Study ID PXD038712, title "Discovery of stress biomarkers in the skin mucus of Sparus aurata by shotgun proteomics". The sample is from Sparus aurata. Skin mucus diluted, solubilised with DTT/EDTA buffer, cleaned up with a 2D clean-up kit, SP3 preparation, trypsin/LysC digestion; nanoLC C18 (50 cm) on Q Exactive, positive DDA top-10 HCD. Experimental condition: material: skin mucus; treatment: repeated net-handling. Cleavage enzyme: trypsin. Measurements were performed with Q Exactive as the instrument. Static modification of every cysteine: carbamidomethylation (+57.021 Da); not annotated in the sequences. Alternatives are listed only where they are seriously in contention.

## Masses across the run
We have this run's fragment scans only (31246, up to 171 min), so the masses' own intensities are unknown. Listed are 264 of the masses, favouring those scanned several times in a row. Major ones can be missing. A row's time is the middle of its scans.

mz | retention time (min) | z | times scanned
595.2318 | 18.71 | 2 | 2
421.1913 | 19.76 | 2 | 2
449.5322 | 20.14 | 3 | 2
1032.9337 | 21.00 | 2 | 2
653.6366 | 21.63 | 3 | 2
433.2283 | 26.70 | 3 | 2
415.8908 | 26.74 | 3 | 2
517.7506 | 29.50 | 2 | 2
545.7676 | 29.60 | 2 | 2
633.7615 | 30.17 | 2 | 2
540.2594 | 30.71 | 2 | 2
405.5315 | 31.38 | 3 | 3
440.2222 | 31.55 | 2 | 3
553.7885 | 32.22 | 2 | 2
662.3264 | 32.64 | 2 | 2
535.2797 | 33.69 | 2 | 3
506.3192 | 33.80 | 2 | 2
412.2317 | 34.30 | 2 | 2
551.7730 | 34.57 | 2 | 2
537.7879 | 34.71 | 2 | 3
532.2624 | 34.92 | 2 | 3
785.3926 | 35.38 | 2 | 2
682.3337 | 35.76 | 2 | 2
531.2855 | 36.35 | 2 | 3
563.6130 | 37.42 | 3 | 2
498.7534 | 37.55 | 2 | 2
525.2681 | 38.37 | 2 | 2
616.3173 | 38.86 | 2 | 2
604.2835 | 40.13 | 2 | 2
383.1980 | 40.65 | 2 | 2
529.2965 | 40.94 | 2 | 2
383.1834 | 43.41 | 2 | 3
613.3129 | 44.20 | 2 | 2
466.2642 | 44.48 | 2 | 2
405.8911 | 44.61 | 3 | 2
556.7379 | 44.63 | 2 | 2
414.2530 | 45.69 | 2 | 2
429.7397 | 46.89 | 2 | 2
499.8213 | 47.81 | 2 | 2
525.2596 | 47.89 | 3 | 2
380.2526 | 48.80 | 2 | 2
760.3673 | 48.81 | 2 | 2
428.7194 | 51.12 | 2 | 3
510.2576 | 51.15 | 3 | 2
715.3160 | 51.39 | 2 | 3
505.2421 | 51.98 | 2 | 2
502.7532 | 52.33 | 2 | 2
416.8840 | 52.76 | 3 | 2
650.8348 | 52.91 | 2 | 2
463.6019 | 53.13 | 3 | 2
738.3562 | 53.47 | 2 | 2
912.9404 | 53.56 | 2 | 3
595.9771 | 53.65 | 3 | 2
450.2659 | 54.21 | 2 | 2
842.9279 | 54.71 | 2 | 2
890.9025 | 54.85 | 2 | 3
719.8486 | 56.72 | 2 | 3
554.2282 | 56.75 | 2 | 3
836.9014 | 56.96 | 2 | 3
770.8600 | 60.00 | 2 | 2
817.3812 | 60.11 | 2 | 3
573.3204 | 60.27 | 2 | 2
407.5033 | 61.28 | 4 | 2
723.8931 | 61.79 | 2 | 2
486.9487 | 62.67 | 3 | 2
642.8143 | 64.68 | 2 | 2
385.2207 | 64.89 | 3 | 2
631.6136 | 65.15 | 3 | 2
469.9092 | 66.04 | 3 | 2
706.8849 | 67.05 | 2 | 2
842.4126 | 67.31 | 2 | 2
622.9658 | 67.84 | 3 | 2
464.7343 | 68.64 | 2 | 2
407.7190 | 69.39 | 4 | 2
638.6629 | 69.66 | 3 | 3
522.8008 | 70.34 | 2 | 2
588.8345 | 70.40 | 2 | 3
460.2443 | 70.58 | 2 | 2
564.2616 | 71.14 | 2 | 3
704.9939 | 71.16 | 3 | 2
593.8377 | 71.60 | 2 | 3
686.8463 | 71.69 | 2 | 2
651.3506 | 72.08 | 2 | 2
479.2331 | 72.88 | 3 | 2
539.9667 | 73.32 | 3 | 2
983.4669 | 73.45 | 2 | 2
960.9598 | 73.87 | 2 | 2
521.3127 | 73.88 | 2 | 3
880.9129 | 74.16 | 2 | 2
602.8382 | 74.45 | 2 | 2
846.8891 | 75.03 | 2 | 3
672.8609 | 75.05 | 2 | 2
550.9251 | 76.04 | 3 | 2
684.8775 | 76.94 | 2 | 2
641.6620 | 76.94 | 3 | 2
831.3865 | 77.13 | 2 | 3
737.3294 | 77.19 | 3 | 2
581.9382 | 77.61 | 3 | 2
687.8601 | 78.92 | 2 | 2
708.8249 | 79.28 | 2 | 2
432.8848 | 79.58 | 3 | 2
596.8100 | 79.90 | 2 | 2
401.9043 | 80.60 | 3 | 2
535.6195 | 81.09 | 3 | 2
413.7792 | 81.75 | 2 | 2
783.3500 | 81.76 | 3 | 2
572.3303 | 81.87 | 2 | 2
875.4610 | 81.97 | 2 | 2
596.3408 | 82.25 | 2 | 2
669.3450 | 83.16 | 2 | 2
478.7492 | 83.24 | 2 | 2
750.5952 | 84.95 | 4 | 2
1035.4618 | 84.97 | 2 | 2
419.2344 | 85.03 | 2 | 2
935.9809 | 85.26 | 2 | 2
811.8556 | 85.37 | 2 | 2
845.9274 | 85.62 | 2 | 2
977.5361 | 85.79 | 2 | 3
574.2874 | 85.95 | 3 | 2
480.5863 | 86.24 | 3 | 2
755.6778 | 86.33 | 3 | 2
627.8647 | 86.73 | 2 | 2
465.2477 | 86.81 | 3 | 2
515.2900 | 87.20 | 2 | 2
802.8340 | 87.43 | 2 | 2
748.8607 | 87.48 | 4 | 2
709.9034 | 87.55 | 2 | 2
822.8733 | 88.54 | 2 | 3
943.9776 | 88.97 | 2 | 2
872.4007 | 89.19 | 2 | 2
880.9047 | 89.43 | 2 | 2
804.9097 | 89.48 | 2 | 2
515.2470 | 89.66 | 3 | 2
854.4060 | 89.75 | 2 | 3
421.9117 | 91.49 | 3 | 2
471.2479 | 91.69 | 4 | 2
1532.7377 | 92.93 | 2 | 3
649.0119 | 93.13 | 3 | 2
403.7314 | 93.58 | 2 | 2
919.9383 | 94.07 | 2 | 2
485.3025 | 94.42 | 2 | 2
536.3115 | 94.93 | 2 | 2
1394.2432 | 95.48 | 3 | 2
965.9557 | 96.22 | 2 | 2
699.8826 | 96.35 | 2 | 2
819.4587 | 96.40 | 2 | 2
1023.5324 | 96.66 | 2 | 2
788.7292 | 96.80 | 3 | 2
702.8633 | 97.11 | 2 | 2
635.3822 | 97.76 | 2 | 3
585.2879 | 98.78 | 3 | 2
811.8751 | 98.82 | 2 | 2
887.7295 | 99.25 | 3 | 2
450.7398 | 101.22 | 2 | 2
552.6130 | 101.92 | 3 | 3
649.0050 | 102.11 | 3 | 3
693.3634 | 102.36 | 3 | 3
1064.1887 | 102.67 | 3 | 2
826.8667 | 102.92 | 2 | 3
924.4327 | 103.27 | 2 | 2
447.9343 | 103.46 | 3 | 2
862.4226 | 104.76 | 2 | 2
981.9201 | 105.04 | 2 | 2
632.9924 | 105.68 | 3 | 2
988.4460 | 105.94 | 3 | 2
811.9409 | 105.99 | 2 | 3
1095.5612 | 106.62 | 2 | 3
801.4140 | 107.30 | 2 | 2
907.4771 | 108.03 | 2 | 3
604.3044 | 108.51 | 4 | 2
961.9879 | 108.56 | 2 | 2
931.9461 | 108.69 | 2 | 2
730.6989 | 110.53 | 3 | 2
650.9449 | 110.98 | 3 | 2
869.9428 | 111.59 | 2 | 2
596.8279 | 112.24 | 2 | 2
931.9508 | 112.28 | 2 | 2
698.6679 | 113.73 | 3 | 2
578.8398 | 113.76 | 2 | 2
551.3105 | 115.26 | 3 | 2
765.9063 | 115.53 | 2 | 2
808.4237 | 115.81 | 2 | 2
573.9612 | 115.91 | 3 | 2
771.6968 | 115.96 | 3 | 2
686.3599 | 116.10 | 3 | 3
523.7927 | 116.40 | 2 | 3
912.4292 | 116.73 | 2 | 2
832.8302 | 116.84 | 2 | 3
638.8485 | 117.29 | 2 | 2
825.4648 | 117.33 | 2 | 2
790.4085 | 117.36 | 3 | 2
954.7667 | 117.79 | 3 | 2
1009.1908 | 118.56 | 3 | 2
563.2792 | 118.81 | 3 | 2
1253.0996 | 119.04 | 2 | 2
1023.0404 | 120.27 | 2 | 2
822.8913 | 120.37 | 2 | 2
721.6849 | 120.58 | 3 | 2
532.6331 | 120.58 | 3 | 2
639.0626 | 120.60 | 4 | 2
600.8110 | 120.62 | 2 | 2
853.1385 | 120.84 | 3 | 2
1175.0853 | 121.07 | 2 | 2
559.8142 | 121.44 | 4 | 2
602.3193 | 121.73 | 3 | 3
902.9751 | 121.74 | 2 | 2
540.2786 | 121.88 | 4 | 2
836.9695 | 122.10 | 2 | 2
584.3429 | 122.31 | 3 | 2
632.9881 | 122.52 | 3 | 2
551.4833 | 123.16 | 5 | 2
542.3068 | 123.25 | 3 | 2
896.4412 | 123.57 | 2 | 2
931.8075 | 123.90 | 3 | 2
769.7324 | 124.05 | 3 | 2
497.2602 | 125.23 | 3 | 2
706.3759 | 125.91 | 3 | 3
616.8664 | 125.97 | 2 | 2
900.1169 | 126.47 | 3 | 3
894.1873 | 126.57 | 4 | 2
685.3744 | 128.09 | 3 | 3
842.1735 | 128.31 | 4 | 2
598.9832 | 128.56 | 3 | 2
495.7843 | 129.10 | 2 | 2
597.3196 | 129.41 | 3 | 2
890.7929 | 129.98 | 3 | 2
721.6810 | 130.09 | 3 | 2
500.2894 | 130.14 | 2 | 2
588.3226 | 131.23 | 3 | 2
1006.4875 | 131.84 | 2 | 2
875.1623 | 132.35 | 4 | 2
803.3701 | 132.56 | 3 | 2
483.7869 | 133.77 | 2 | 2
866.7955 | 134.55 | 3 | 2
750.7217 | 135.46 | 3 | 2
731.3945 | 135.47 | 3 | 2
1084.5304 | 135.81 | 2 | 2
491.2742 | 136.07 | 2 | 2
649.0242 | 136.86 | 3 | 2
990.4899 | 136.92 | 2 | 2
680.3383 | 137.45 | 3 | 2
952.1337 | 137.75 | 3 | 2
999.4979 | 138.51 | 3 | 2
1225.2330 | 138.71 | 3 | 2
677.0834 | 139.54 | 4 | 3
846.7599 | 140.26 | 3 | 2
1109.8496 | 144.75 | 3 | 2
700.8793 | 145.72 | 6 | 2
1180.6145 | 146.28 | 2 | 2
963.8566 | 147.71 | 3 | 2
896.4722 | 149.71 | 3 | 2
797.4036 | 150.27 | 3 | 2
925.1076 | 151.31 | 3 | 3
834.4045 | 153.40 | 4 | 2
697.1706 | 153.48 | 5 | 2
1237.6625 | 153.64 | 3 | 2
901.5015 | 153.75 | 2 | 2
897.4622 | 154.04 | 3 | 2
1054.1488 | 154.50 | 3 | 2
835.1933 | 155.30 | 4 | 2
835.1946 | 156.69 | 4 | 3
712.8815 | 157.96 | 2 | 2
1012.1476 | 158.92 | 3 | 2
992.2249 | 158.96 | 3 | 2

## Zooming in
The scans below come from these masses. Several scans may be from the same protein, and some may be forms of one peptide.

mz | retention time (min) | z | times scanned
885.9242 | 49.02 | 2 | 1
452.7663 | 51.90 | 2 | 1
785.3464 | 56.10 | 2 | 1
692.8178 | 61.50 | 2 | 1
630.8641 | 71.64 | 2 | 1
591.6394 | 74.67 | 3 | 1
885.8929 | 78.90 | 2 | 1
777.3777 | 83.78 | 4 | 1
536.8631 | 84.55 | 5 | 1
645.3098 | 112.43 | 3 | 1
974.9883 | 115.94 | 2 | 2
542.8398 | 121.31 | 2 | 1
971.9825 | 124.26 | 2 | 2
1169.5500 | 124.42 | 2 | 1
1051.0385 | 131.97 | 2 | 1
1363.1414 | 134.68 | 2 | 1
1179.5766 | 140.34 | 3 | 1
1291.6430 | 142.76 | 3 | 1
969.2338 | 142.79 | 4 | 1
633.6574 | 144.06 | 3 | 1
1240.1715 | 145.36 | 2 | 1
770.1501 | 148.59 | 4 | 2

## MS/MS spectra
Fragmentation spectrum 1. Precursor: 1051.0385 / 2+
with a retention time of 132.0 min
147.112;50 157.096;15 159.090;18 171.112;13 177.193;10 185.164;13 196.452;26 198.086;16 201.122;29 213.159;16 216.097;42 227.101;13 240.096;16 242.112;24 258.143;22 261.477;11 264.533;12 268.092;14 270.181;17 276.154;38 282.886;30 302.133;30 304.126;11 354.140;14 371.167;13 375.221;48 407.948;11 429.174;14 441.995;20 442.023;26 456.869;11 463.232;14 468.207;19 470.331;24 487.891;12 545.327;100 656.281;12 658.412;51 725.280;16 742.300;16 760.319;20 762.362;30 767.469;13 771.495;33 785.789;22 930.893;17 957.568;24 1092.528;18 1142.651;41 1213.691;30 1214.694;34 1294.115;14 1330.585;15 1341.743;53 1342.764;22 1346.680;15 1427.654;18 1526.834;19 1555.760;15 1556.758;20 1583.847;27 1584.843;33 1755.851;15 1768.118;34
Interpreted peaks:
147.11: y1
159.09: immonium W
171.11: int IG
185.16: int IV-CO
198.09: b2-H2O
213.16: int IV
216.10: b2
258.14: y2-H2O
270.18: int GIV
276.15: y2
375.22: y3
429.17: b5-H2O
545.33: y5
658.41: y6
742.30: b9-H2O
760.32: b9
771.50: y7
957.57: y8
1142.65: y11
1213.69: y12
1214.69: y12 iso1
1330.59: b16
1341.74: y14
1526.83: y16
1583.85: y17
1584.84: y17 iso1
Possible identities:
  SQSSGAGGQGAAGGAWIIGIVEK (almost certain)

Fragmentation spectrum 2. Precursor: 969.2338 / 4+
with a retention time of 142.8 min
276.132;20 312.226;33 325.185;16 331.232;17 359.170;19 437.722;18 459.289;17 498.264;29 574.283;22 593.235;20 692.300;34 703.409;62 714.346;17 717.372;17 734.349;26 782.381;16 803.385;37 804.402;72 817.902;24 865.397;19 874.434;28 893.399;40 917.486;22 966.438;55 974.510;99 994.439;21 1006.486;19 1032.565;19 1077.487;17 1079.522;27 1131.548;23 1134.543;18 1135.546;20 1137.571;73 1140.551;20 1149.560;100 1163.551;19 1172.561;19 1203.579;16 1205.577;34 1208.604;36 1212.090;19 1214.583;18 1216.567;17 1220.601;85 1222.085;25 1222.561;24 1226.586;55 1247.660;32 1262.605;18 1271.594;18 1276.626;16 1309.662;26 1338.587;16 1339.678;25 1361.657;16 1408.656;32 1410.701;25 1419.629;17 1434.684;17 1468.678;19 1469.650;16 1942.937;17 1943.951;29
Interpreted peaks:
312.23: b3
331.23: y3
359.17: int PFN
459.29: y4
498.26: int PNSAK
717.37: y6
804.40: y7
893.40: b8
917.49: y8
974.51: y9
1006.49: b9
1079.52: b20-NH3^2+
1134.54: b10
1135.55: b10 iso1
1137.57: y10
1205.58: b11
1208.60: y11
1212.09: y22-NH3^2+
1220.60: y22^2+
1309.66: y12
1361.66: y25-NH3^2+
1942.94: y17
1943.95: y17 iso1
Possible identities:
  IVVYGDDMLQAVEPNSAKPFNFQTAYGLSEEQALK via the M+1 peak (highly likely)

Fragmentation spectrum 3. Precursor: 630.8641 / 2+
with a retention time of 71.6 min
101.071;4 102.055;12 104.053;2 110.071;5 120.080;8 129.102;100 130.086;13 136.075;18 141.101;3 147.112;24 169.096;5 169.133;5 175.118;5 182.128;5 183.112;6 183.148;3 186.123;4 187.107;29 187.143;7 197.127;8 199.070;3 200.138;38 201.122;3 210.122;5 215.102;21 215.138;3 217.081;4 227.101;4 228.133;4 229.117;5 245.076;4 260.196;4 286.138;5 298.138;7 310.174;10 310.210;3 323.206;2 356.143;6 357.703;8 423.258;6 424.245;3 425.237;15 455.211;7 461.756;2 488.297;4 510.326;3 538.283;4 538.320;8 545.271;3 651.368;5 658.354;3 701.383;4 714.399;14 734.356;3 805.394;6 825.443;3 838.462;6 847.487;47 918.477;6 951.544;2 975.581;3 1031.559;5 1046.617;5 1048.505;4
Interpreted peaks:
129.10: y1-H2O
130.09: y1-NH3
136.08: immonium Y
147.11: y1
187.11: a2
215.10: b2
286.14: b3
310.17: y2
310.21: int PVI
423.26: y3
424.25: y7^2+
425.24: int PVID
488.30: y8^2+
538.28: y4
538.32: int PVIDL
651.37: y5
701.38: int PVIDLY
838.46: b8
847.49: y7
951.54: b9
975.58: y8
1046.62: y9
Possible identities:
  DVAKPVIDLYK (almost certain)

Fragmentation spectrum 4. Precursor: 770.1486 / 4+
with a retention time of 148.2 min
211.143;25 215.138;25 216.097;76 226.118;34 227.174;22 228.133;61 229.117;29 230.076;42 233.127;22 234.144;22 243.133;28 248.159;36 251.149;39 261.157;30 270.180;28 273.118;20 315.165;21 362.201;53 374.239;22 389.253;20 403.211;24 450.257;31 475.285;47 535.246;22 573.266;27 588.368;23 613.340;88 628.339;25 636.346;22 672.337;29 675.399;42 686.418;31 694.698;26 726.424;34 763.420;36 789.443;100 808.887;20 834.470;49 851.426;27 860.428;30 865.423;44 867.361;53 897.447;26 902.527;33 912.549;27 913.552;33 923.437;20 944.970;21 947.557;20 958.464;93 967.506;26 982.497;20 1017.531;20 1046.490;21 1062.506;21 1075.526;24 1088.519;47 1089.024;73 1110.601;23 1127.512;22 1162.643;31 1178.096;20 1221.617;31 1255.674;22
Interpreted peaks:
216.10: b2
248.16: y2
273.12: b3
315.17: int INS
362.20: y3
475.29: y4
588.37: y5
636.35: b6
675.40: y6
789.44: y7
808.89: b15^2+
860.43: y22^3+
865.42: b16^2+
902.53: y8
958.46: b17^2+
1088.52: b19^2+
1089.02: b19^2+ iso1
1162.64: y10
1178.10: y20^2+
1221.62: y21^2+
Possible identities:
  SQGILHSFSGTETDRIWPYINSLLNTK (almost certain)

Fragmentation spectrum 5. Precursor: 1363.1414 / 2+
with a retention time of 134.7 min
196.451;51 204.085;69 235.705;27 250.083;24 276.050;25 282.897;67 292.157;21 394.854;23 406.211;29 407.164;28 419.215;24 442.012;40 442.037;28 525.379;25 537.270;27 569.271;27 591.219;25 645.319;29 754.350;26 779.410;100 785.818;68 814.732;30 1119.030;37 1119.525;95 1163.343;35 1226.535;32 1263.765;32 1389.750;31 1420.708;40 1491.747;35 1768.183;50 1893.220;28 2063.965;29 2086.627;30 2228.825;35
Interpreted peaks:
406.21: y3
569.27: y4
645.32: b6
779.41: y6
1420.71: y12
1491.75: y13
Possible identities:
  FIDPTATEDENAGLDLNEPLYMQK via the M+1 peak (highly likely)

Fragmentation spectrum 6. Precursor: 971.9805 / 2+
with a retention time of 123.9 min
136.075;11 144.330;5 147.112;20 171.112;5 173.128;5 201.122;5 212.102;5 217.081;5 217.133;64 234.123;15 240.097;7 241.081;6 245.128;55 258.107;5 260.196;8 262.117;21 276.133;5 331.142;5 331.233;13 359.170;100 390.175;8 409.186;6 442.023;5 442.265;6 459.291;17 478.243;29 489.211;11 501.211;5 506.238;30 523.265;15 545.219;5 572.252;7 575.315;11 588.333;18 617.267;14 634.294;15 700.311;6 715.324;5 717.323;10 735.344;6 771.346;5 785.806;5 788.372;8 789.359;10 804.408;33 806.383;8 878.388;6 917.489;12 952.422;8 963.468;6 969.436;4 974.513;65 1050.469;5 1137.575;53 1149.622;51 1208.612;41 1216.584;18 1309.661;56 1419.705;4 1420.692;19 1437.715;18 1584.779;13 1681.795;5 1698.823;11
Interpreted peaks:
136.08: immonium Y
147.11: y1
171.11: int GL
173.13: int LS-CO
201.12: int LS
217.08: int SE
217.13: a2
234.12: int FN-CO
240.10: int EQ-H2O
245.13: b2
258.11: int EQ
260.20: y2
262.12: int FN
276.13: int FQ
331.23: y3
359.17: b3
390.18: int NFQ
409.19: int FNF
442.27: y4-NH3
459.29: y4
478.24: a4
489.21: b4-NH3
506.24: b4
588.33: y5
617.27: b5-NH3
634.29: b5
735.34: b6
788.37: b7-H2O
789.36: b7-NH3
804.41: y7
806.38: b7
917.49: y8
952.42: b8-NH3
963.47: parent-NH3^2+
969.44: b8
974.51: y9
1137.58: y10
1208.61: y11
1309.66: y12
1419.71: y13-H2O
1420.69: y13-NH3
1437.72: y13
1584.78: y14
1681.80: y15-NH3
1698.82: y15
Possible identities:
  PFNFQTAYGLSEEQALK (almost certain)

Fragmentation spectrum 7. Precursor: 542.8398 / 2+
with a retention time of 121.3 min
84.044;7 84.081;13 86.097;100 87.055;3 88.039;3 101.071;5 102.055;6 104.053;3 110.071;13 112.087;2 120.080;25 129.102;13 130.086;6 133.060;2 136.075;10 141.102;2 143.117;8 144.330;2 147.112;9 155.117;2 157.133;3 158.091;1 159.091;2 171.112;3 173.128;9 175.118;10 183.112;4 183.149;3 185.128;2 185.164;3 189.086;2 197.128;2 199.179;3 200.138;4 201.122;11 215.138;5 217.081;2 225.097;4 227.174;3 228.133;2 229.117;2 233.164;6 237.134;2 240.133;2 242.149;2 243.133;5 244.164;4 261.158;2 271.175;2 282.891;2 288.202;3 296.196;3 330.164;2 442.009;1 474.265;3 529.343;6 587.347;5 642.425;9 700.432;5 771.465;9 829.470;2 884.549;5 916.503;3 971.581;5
Interpreted peaks:
84.04: immonium E-H2O
86.10: immonium L/I
101.07: immonium Q
102.06: immonium E
112.09: immonium R-NH3
158.09: y1-NH3
173.13: a2
175.12: y1
183.11: b2-H2O
199.18: int IL-CO
201.12: b2
215.14: int LE-CO
227.17: int IL
242.15: int IQ
243.13: int LE
271.18: y2-NH3
288.20: y2
296.20: b3-H2O
330.16: int SLE
529.34: y4
642.43: y5
771.47: y6
884.55: y7
971.58: y8
Possible identities:
  LSLEIQILR (almost certain)
Likely interfering peptide: GLSELLEIGR/2 at m/z 543.81, with b2 171.11, y4 474.27, y5 587.35, y6 700.43, y7 829.47, y8 916.50

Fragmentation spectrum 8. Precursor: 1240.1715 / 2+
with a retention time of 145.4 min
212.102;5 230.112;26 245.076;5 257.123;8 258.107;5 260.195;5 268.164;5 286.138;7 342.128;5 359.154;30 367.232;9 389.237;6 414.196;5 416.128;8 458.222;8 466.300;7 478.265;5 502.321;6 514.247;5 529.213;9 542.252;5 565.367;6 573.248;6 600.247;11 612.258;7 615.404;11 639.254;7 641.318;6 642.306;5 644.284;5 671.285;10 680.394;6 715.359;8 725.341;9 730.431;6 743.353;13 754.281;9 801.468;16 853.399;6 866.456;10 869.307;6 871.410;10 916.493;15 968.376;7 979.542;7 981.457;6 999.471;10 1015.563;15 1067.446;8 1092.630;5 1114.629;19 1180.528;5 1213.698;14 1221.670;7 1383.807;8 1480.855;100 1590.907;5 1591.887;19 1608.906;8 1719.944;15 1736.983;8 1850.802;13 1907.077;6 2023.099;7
Interpreted peaks:
212.10: b2-H2O
230.11: b2
257.12: int QQ
258.11: int QE
260.20: y2
268.16: int PGL
286.14: int DGL
342.13: b3-NH3
359.15: b3
367.23: int PGLV
389.24: y3
414.20: int DGLQ
458.22: b4
466.30: int PGLVV
502.32: y4
565.37: int PGLVVV
573.25: b5
612.26: b6-H2O
615.40: y5
715.36: a7
725.34: b7-H2O
730.43: y6
743.35: b7
801.47: y7
853.40: b8-H2O
871.41: b8
916.49: y8
981.46: b9-H2O
999.47: b9
1015.56: y9
1114.63: y10
1213.70: y11
1383.81: y13
1480.86: y14
1590.91: y15-H2O
1591.89: y15-NH3
1608.91: y15
1719.94: y16-NH3
1736.98: y16
1907.08: y18
Possible identities:
  TQEVDGLQQPGLVVVDADLLELK (almost certain)

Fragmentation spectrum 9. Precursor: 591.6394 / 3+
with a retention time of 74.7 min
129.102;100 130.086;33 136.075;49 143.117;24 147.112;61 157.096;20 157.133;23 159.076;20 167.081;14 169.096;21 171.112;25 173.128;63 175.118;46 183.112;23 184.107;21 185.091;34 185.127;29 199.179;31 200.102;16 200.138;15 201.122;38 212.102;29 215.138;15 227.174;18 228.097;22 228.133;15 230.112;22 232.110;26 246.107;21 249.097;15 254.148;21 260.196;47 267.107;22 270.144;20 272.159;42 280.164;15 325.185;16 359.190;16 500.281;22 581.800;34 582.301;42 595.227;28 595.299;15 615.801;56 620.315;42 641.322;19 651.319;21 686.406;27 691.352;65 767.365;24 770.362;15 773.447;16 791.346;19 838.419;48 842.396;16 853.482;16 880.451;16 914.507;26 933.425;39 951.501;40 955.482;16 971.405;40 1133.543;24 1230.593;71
Interpreted peaks:
129.10: y1-H2O
130.09: y1-NH3
136.08: immonium Y
147.11: y1
173.13: a2
183.11: b2-H2O
201.12: b2
228.10: int SSA-H2O
246.11: int SSA
254.15: int SAL-H2O
260.20: y2
270.14: b3-H2O
272.16: int SAL
359.19: b4
615.80: y10^2+
641.32: y5
651.32: y11^2+
770.36: y6
933.43: y7
1133.54: y9
1230.59: y10
Possible identities:
  LSSALAPSIYEHEDIK (almost certain)

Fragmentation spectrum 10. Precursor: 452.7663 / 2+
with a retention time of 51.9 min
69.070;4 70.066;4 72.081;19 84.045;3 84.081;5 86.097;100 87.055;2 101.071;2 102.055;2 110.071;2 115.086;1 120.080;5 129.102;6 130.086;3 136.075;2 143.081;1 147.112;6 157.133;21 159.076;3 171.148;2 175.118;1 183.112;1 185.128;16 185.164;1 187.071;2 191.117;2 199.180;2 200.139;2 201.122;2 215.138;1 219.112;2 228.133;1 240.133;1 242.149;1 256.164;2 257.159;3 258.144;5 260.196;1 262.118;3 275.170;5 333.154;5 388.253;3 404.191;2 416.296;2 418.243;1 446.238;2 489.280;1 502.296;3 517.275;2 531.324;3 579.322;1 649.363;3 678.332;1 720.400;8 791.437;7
Interpreted peaks:
84.05: immonium Q-NH3
84.08: immonium K-NH3
86.10: immonium L/I
87.06: immonium N
101.07: immonium Q
115.09: int AA-CO
120.08: immonium F
129.10: y1-H2O
130.09: y1-NH3
143.08: int AA
147.11: y1
157.13: a2
185.13: b2
191.12: int AF-CO
200.14: int NI-CO
219.11: int AF
228.13: int NI
242.15: int IQ
256.16: b3
257.16: y2-H2O
258.14: y2-NH3
262.12: int FN
275.17: y2
333.15: int AFN
388.25: y3
404.19: int AAFN
446.24: int AFNI
489.28: a5
502.30: y4
517.28: b5
649.36: y5
720.40: y6
791.44: y7
Possible identities:
  IAAFNIQK (almost certain)

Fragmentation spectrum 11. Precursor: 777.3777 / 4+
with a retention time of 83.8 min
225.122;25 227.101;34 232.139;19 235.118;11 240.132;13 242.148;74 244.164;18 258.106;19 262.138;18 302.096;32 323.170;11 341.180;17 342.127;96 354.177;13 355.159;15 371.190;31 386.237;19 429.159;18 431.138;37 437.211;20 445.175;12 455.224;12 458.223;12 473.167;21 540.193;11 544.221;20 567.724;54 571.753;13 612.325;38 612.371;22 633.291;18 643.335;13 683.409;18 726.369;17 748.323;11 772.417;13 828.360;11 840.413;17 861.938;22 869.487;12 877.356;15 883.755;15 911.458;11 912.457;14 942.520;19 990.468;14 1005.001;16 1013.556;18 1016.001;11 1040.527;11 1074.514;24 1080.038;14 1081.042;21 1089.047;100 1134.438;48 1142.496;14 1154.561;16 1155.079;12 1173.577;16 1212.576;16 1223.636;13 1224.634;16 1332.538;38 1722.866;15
Interpreted peaks:
225.12: b2-NH3
242.15: b2
262.14: y2
342.13: int PED
354.18: int PAGQ
371.19: b3
429.16: int SPED
437.21: int TPHT
455.22: int PAGQT
458.22: b4
473.17: int PEDM
726.37: y20^3+
840.41: y7
861.94: y15^2+
883.76: y24^3+
911.46: y8
912.46: y16^2+
1005.00: y18^2+
1040.53: y19^2+
1074.51: y9
1080.04: y20-H2O^2+
1089.05: y20^2+
1154.56: y21^2+
1173.58: y10
1722.87: y15
Possible identities:
  IQESPEDMPAGQTPHTTIVYAHNDLVDK (almost certain)

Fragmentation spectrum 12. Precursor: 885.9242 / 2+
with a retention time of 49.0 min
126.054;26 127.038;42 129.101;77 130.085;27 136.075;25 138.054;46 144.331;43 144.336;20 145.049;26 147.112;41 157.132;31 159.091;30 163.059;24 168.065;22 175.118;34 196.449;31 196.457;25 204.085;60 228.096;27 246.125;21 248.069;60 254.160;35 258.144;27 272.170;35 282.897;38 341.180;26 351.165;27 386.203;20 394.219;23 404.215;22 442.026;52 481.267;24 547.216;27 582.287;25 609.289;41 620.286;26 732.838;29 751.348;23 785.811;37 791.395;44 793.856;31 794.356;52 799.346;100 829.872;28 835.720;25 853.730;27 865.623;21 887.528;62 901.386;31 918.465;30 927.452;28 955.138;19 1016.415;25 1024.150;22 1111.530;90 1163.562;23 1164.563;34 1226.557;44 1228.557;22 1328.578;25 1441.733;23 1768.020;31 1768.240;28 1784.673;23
Interpreted peaks: none made
Possible identities: no peptide assigned

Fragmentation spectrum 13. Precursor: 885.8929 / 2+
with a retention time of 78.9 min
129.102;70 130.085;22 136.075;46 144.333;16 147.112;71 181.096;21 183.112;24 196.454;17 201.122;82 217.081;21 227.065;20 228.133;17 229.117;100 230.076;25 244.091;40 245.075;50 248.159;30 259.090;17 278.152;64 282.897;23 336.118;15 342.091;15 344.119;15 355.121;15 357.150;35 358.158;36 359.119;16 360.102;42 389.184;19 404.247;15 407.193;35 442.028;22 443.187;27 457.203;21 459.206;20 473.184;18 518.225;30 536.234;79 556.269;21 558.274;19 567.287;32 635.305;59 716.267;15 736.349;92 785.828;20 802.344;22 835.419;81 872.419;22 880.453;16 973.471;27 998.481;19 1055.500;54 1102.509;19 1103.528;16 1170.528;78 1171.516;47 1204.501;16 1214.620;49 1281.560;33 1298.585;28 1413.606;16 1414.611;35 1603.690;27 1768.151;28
Interpreted peaks:
129.10: y1-H2O
130.09: y1-NH3
136.08: immonium Y
147.11: y1
201.12: a2
217.08: int DE-CO
227.07: int DE-H2O
229.12: b2
244.09: int DQ
245.08: int DE
259.09: int EE
278.15: y2
336.12: int DGY
342.09: int DED-H2O
358.16: b3
359.12: int DQD
360.10: int DED
389.18: y3-H2O
407.19: y3
459.21: int TVEE
473.18: b4
518.23: y4-H2O
536.23: y4
635.31: y5
716.27: b6
736.35: y6
835.42: y7
998.48: y8
1055.50: y9
1170.53: y10
1281.56: y11-NH3
1298.59: y11
1413.61: y12
Possible identities:
  IDEDQDGYVTVEEMK (almost certain)
Likely interfering peptide: INDNVLQTAHEMGVTK/2 at m/z 885.45, with b2 228.13, y2 248.16, y4 404.25, b4 457.20, b5 556.27, y8 872.42, y9 973.47, y11 1214.62

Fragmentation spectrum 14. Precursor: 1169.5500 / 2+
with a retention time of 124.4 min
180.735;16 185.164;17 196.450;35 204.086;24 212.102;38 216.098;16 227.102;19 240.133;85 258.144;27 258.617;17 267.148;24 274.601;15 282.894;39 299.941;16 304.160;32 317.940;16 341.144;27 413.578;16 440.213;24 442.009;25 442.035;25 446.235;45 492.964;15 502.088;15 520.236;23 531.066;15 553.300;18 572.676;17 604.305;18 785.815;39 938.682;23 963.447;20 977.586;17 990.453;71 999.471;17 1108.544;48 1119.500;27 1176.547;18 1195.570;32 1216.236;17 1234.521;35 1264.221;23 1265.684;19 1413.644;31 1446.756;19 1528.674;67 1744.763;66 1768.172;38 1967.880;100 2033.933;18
Interpreted peaks:
240.13: b3-H2O
258.14: b3
341.14: int PNE
440.21: int PNEV
446.24: y4
604.31: y6
1108.54: y10
1195.57: y11
1413.64: y13
1528.67: y14
1967.88: y18
Possible identities:
  ASVLPNEVDMSSPLMYGTPSSR (highly likely)
Likely interfering peptide: FFQGDPDNALDEPEMLTDER/2 at m/z 1170.01, with y2 304.16, y4 520.24, y8 990.45, y9 1119.50, y10 1234.52, y15 1744.76

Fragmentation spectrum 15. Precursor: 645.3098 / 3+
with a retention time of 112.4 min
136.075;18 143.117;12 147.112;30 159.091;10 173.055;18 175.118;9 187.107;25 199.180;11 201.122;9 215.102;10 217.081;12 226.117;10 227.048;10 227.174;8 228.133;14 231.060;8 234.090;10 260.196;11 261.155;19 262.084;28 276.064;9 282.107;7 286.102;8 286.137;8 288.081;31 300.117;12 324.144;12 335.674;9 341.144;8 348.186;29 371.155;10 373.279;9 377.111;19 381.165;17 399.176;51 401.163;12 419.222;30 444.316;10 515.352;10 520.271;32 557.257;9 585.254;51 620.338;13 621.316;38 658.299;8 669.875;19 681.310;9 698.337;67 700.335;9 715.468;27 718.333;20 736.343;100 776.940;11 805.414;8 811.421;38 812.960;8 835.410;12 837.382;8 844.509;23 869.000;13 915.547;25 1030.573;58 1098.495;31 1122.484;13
Interpreted peaks:
147.11: y1
159.09: immonium W
173.06: int GD
187.11: int DV-CO
199.18: int LI-CO
215.10: int DV
217.08: int DT
227.17: int LI
231.06: int DD
261.16: y2
286.14: int IGD
288.08: int GDD
324.14: int HW
348.19: y3
381.17: b3-H2O
399.18: b3
401.16: int IGDD
419.22: y4
520.27: y5
557.26: a4
585.25: b4
621.32: y6
681.31: b5-NH3
698.34: b5
718.33: y7-H2O
736.34: y7
811.42: b6
835.41: y8
1098.50: b9
1122.48: y11
Possible identities:
  NFHWLIGDDVDTTASNK via the M+1 peak (almost certain)

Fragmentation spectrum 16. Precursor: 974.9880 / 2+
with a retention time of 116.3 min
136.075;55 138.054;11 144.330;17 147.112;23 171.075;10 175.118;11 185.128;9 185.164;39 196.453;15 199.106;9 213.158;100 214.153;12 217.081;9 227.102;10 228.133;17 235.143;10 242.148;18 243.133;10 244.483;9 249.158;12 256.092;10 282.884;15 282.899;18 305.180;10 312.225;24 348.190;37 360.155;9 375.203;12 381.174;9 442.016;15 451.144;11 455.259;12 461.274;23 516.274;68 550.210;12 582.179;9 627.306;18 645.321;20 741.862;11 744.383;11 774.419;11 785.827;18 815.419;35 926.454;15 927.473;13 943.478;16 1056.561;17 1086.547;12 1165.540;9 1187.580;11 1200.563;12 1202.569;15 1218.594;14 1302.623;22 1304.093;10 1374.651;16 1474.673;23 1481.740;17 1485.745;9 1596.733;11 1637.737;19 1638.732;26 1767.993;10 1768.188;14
Interpreted peaks:
136.08: immonium Y
147.11: y1
185.16: a2
199.11: int EP-CO
213.16: b2
214.15: int LQ-CO
227.10: int EP
242.15: int LQ
305.18: y3
312.23: b3
360.16: int DML
451.14: int YGDD
516.27: y5
627.31: y6-H2O
645.32: y6
744.38: y7
815.42: y8
926.45: y9-NH3
943.48: y9
1056.56: y10
1302.62: y12
1474.67: y14
1637.74: y15
1638.73: y15 iso1
Possible identities:
  IVVYGDDMLQAVEPNSAK (almost certain)

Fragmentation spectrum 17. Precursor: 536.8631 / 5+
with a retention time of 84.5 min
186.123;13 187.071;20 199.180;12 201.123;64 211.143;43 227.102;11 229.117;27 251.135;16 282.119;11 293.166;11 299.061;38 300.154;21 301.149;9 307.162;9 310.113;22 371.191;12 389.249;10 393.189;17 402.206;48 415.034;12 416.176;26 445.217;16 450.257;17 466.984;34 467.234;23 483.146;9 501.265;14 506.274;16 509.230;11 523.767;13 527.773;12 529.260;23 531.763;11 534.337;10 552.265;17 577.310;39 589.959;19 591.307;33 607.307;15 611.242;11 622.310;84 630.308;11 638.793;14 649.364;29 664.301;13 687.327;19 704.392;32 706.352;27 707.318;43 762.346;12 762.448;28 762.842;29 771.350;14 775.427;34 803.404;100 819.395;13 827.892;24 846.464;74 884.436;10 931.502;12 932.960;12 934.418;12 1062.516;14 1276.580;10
Interpreted peaks:
186.12: b2
187.07: int GE
201.12: int DI-CO
211.14: int PL
227.10: int EP
229.12: int DI
301.15: b3
393.19: y3
402.21: y7^2+
416.18: b4
483.15: int HDDD
501.27: a5
506.27: y4
523.77: y9^2+
529.26: b5
552.27: y14^3+
577.31: y5
589.96: y15^3+
622.31: y16^3+
630.31: b6
638.79: y11^2+
687.33: b7
706.35: y6
707.32: y12^2+
762.35: y13-H2O^2+
762.84: y13-NH3^2+
771.35: y13^2+
803.40: y7
827.89: y14^2+
884.44: y15^2+
931.50: y8
932.96: y16^2+
1276.58: y11
Possible identities:
  GKDDITGEPLIQHDDDKPEALMSR (almost certain)

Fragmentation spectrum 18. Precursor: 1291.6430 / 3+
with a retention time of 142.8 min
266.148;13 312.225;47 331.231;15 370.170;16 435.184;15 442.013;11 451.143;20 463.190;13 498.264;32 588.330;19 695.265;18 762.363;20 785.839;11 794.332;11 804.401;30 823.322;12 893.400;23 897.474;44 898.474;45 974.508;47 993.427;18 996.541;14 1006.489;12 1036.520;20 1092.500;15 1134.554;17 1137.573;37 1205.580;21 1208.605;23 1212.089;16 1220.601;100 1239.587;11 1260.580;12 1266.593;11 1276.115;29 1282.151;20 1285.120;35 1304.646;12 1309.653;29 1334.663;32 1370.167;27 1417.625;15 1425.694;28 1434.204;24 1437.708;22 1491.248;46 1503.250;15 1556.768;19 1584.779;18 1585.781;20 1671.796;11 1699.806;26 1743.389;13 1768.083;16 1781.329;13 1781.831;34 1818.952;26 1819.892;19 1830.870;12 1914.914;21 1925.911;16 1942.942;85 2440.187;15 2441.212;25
Relative to scan 6, this peptide measures about 1929.96 Da heavier. Recurring here: scan 6's y5, y7, y9, y10, y11, y12, y13 and y14.
Interpreted peaks:
312.23: b3
331.23: y3
370.17: int PNSA
435.18: int VYGD
451.14: int YGDD
498.26: int PNSAK
588.33: y5
762.36: b7
804.40: y7
893.40: b8
974.51: y9
1006.49: b9
1134.55: b10
1137.57: y10
1205.58: b11
1208.61: y11
1212.09: y22-NH3^2+
1220.60: y22^2+
1276.12: y23-H2O^2+
1285.12: y23^2+
1304.65: b12
1309.65: y12
1334.66: y24^2+
1370.17: y25^2+
1425.69: y26-NH3^2+
1434.20: y26^2+
1437.71: y13
1584.78: y14
1585.78: y14 iso1
1699.81: y31^2+
1781.33: y32^2+
1781.83: y32^2+ iso1
1830.87: y33^2+
1925.91: y17-NH3
1942.94: y17
2440.19: y22
Possible identities:
  IVVYGDDMLQAVEPNSAKPFNFQTAYGLSEEQALK (almost certain)

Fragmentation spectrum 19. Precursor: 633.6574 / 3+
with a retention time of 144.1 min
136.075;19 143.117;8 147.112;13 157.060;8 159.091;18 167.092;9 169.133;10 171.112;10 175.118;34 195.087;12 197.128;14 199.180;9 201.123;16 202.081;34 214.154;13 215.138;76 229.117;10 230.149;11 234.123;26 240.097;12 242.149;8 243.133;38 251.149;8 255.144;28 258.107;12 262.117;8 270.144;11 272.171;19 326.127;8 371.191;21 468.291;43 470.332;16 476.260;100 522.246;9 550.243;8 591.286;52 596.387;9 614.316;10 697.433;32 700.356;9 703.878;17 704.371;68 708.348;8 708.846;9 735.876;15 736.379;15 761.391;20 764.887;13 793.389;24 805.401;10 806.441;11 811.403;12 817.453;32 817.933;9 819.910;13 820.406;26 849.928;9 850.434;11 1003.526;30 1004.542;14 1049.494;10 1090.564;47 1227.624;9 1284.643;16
Interpreted peaks:
159.09: immonium W
167.09: int GH-CO
175.12: y1
195.09: int GH
201.12: int LD-CO
214.15: int QL-CO
215.14: a2
229.12: int LD
240.10: int EQ-H2O
242.15: int QL
243.13: b2
255.14: y2-NH3
258.11: int EQ
272.17: y2
326.13: int MGH
371.19: b3
476.26: y4
591.29: y5
614.32: y10^2+
704.37: y6
708.35: y12^2+
708.85: y12^2+ iso1
764.89: y13^2+
817.45: y7
819.91: y14-H2O^2+
820.41: y14-NH3^2+
1003.53: y8
1090.56: y9
1227.62: y10
1284.64: y11
Possible identities:
  LEQLMGHSWLLDGFPR (almost certain)

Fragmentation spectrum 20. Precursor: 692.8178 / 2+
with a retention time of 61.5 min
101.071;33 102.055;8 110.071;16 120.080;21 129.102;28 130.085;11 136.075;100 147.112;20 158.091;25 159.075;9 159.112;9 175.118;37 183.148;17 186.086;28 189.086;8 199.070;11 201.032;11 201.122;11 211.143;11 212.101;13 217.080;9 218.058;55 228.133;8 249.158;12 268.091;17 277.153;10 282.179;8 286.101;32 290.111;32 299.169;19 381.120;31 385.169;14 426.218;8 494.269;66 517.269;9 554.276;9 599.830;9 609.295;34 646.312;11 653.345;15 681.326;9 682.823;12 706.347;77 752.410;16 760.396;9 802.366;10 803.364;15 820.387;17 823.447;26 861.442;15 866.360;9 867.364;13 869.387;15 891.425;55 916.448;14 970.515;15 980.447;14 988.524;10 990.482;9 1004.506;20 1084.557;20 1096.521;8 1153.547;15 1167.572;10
Interpreted peaks: none made
Possible identities: unidentified

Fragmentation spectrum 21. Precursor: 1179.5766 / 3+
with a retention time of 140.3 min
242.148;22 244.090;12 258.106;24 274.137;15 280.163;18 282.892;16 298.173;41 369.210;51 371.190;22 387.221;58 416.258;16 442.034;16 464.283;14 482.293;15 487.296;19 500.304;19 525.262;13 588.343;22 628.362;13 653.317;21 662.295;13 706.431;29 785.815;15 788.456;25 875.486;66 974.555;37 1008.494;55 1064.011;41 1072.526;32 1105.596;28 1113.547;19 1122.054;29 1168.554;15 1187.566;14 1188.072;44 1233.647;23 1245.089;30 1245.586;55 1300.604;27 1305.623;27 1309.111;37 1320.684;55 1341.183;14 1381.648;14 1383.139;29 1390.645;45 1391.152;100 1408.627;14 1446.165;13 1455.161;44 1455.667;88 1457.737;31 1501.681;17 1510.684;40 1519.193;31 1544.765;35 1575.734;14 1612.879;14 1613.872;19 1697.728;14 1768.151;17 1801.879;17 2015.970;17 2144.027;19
Interpreted peaks:
242.15: int LQ
244.09: int QD
258.11: int QE
274.14: int TTA
298.17: b3-H2O
369.21: b4-H2O
371.19: int LQE
387.22: b4
416.26: y3
482.29: b5-H2O
487.30: y4
500.30: b5
588.34: y5
628.36: b6
788.46: y7
875.49: y8
974.56: y9
1008.49: y18^2+
1064.01: y19-NH3^2+
1072.53: y19^2+
1105.60: y10
1113.55: y20-NH3^2+
1122.05: y20^2+
1187.57: y21^2+
1233.65: y11
1245.09: y22^2+
1245.59: y22^2+ iso1
1300.60: y23-NH3^2+
1309.11: y23^2+
1320.68: y12
1381.65: y24-H2O^2+
1390.65: y24^2+
1391.15: y24^2+ iso1
1446.17: y25-H2O^2+
1455.16: y25^2+
1455.67: y25^2+ iso1
1457.74: y13
1510.68: y26-NH3^2+
1519.19: y26^2+
1544.77: y14
1575.73: y27^2+
2015.97: y18
2144.03: y19
Possible identities:
  LTTALQEYQDMVQSQQQSHSQMVSSLTAQLR (almost certain)

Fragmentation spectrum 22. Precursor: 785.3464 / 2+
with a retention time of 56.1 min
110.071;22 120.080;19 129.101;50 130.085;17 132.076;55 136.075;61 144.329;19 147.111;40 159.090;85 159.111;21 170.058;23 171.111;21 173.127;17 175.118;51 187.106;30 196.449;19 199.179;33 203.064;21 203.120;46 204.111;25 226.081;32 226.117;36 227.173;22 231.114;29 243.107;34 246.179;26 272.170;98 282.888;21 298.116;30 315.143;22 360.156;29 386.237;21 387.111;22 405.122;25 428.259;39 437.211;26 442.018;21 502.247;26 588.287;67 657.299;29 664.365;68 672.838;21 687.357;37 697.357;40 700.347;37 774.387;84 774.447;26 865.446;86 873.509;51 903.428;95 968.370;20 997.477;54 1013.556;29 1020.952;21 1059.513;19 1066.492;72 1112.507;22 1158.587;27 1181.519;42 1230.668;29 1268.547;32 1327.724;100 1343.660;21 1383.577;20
Interpreted peaks:
136.08: immonium Y
159.11: a2
175.12: y1
187.11: b2
272.17: y2
405.12: int SDSD
428.26: y4
588.29: y5
687.36: y6
774.39: y7
903.43: y8
1066.49: y9
1181.52: y10
1268.55: y11
1383.58: y12
Possible identities:
  VSDSDYESVCGVPR (almost certain)

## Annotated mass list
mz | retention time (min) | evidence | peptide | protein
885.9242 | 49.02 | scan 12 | unknown | -
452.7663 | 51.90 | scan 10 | IAAFNIQK | dnase1l4.1
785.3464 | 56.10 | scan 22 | VSDSDYESVCGVPR | si:ch73-95l15.5
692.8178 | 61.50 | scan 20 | unknown | -
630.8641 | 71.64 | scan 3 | DVAKPVIDLYK | AK4
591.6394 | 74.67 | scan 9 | LSSALAPSIYEHEDIK | MCM4
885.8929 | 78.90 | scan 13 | IDEDQDGYVTVEEMK | calub
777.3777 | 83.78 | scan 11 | IQESPEDMPAGQTPHTTIVYAHNDLVDK | MCM4
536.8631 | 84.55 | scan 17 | GKDDITGEPLIQHDDDKPEALMSR | AK4
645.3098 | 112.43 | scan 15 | NFHWLIGDDVDTTASNK via the M+1 peak | dnase1l4.1
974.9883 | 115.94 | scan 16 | IVVYGDDMLQAVEPNSAK | dnase1l4.1
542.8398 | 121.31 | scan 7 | LSLEIQILR | dnase1l4.1
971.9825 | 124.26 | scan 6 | PFNFQTAYGLSEEQALK | dnase1l4.1
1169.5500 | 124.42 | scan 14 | ASVLPNEVDMSSPLMYGTPSSR | MCM4
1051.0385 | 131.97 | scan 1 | SQSSGAGGQGAAGGAWIIGIVEK | SEPHS2
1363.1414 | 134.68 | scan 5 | FIDPTATEDENAGLDLNEPLYMQK via the M+1 peak | MCM4
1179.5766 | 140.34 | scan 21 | LTTALQEYQDMVQSQQQSHSQMVSSLTAQLR | si:ch73-95l15.5
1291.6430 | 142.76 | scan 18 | IVVYGDDMLQAVEPNSAKPFNFQTAYGLSEEQALK | dnase1l4.1
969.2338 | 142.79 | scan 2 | IVVYGDDMLQAVEPNSAKPFNFQTAYGLSEEQALK via the M+1 peak | dnase1l4.1
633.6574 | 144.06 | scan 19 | LEQLMGHSWLLDGFPR | AK4
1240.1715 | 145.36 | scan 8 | TQEVDGLQQPGLVVVDADLLELK | dnase1l4.1
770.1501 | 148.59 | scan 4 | SQGILHSFSGTETDRIWPYINSLLNTK | AK4

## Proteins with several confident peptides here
- Scans 2, 6, 7, 8, 10, 15, 16 and 18: 7 peptides of Deoxyribonuclease 1 like 4, tandem duplicate 1 (dnase1l4.1, A0A671UKQ4). These scans cover residues 3-10, 191-207, 215-249, 267-289 and 300-308 of its 320 residues.
- Scans 3, 4, 17 and 19: 4 peptides of GTP:AMP phosphotransferase AK3, mitochondrial (AK4, A0A671VDT3). These scans cover residues 76-91, 146-169 and 175-212 of its 226 residues.
- Scans 5, 9, 11 and 14: 4 peptides of DNA replication licensing factor MCM4 (MCM4, A0A671UPS9). These scans cover residues 72-93, 168-191, 349-376 and 457-472 of its 859 residues.
- Scans 21 and 22: 2 peptides of Uncharacterized LOC115567583 (si:ch73-95l15.5, A0A671VA61). These scans cover residues 225-238 and 646-676 of its 756 residues.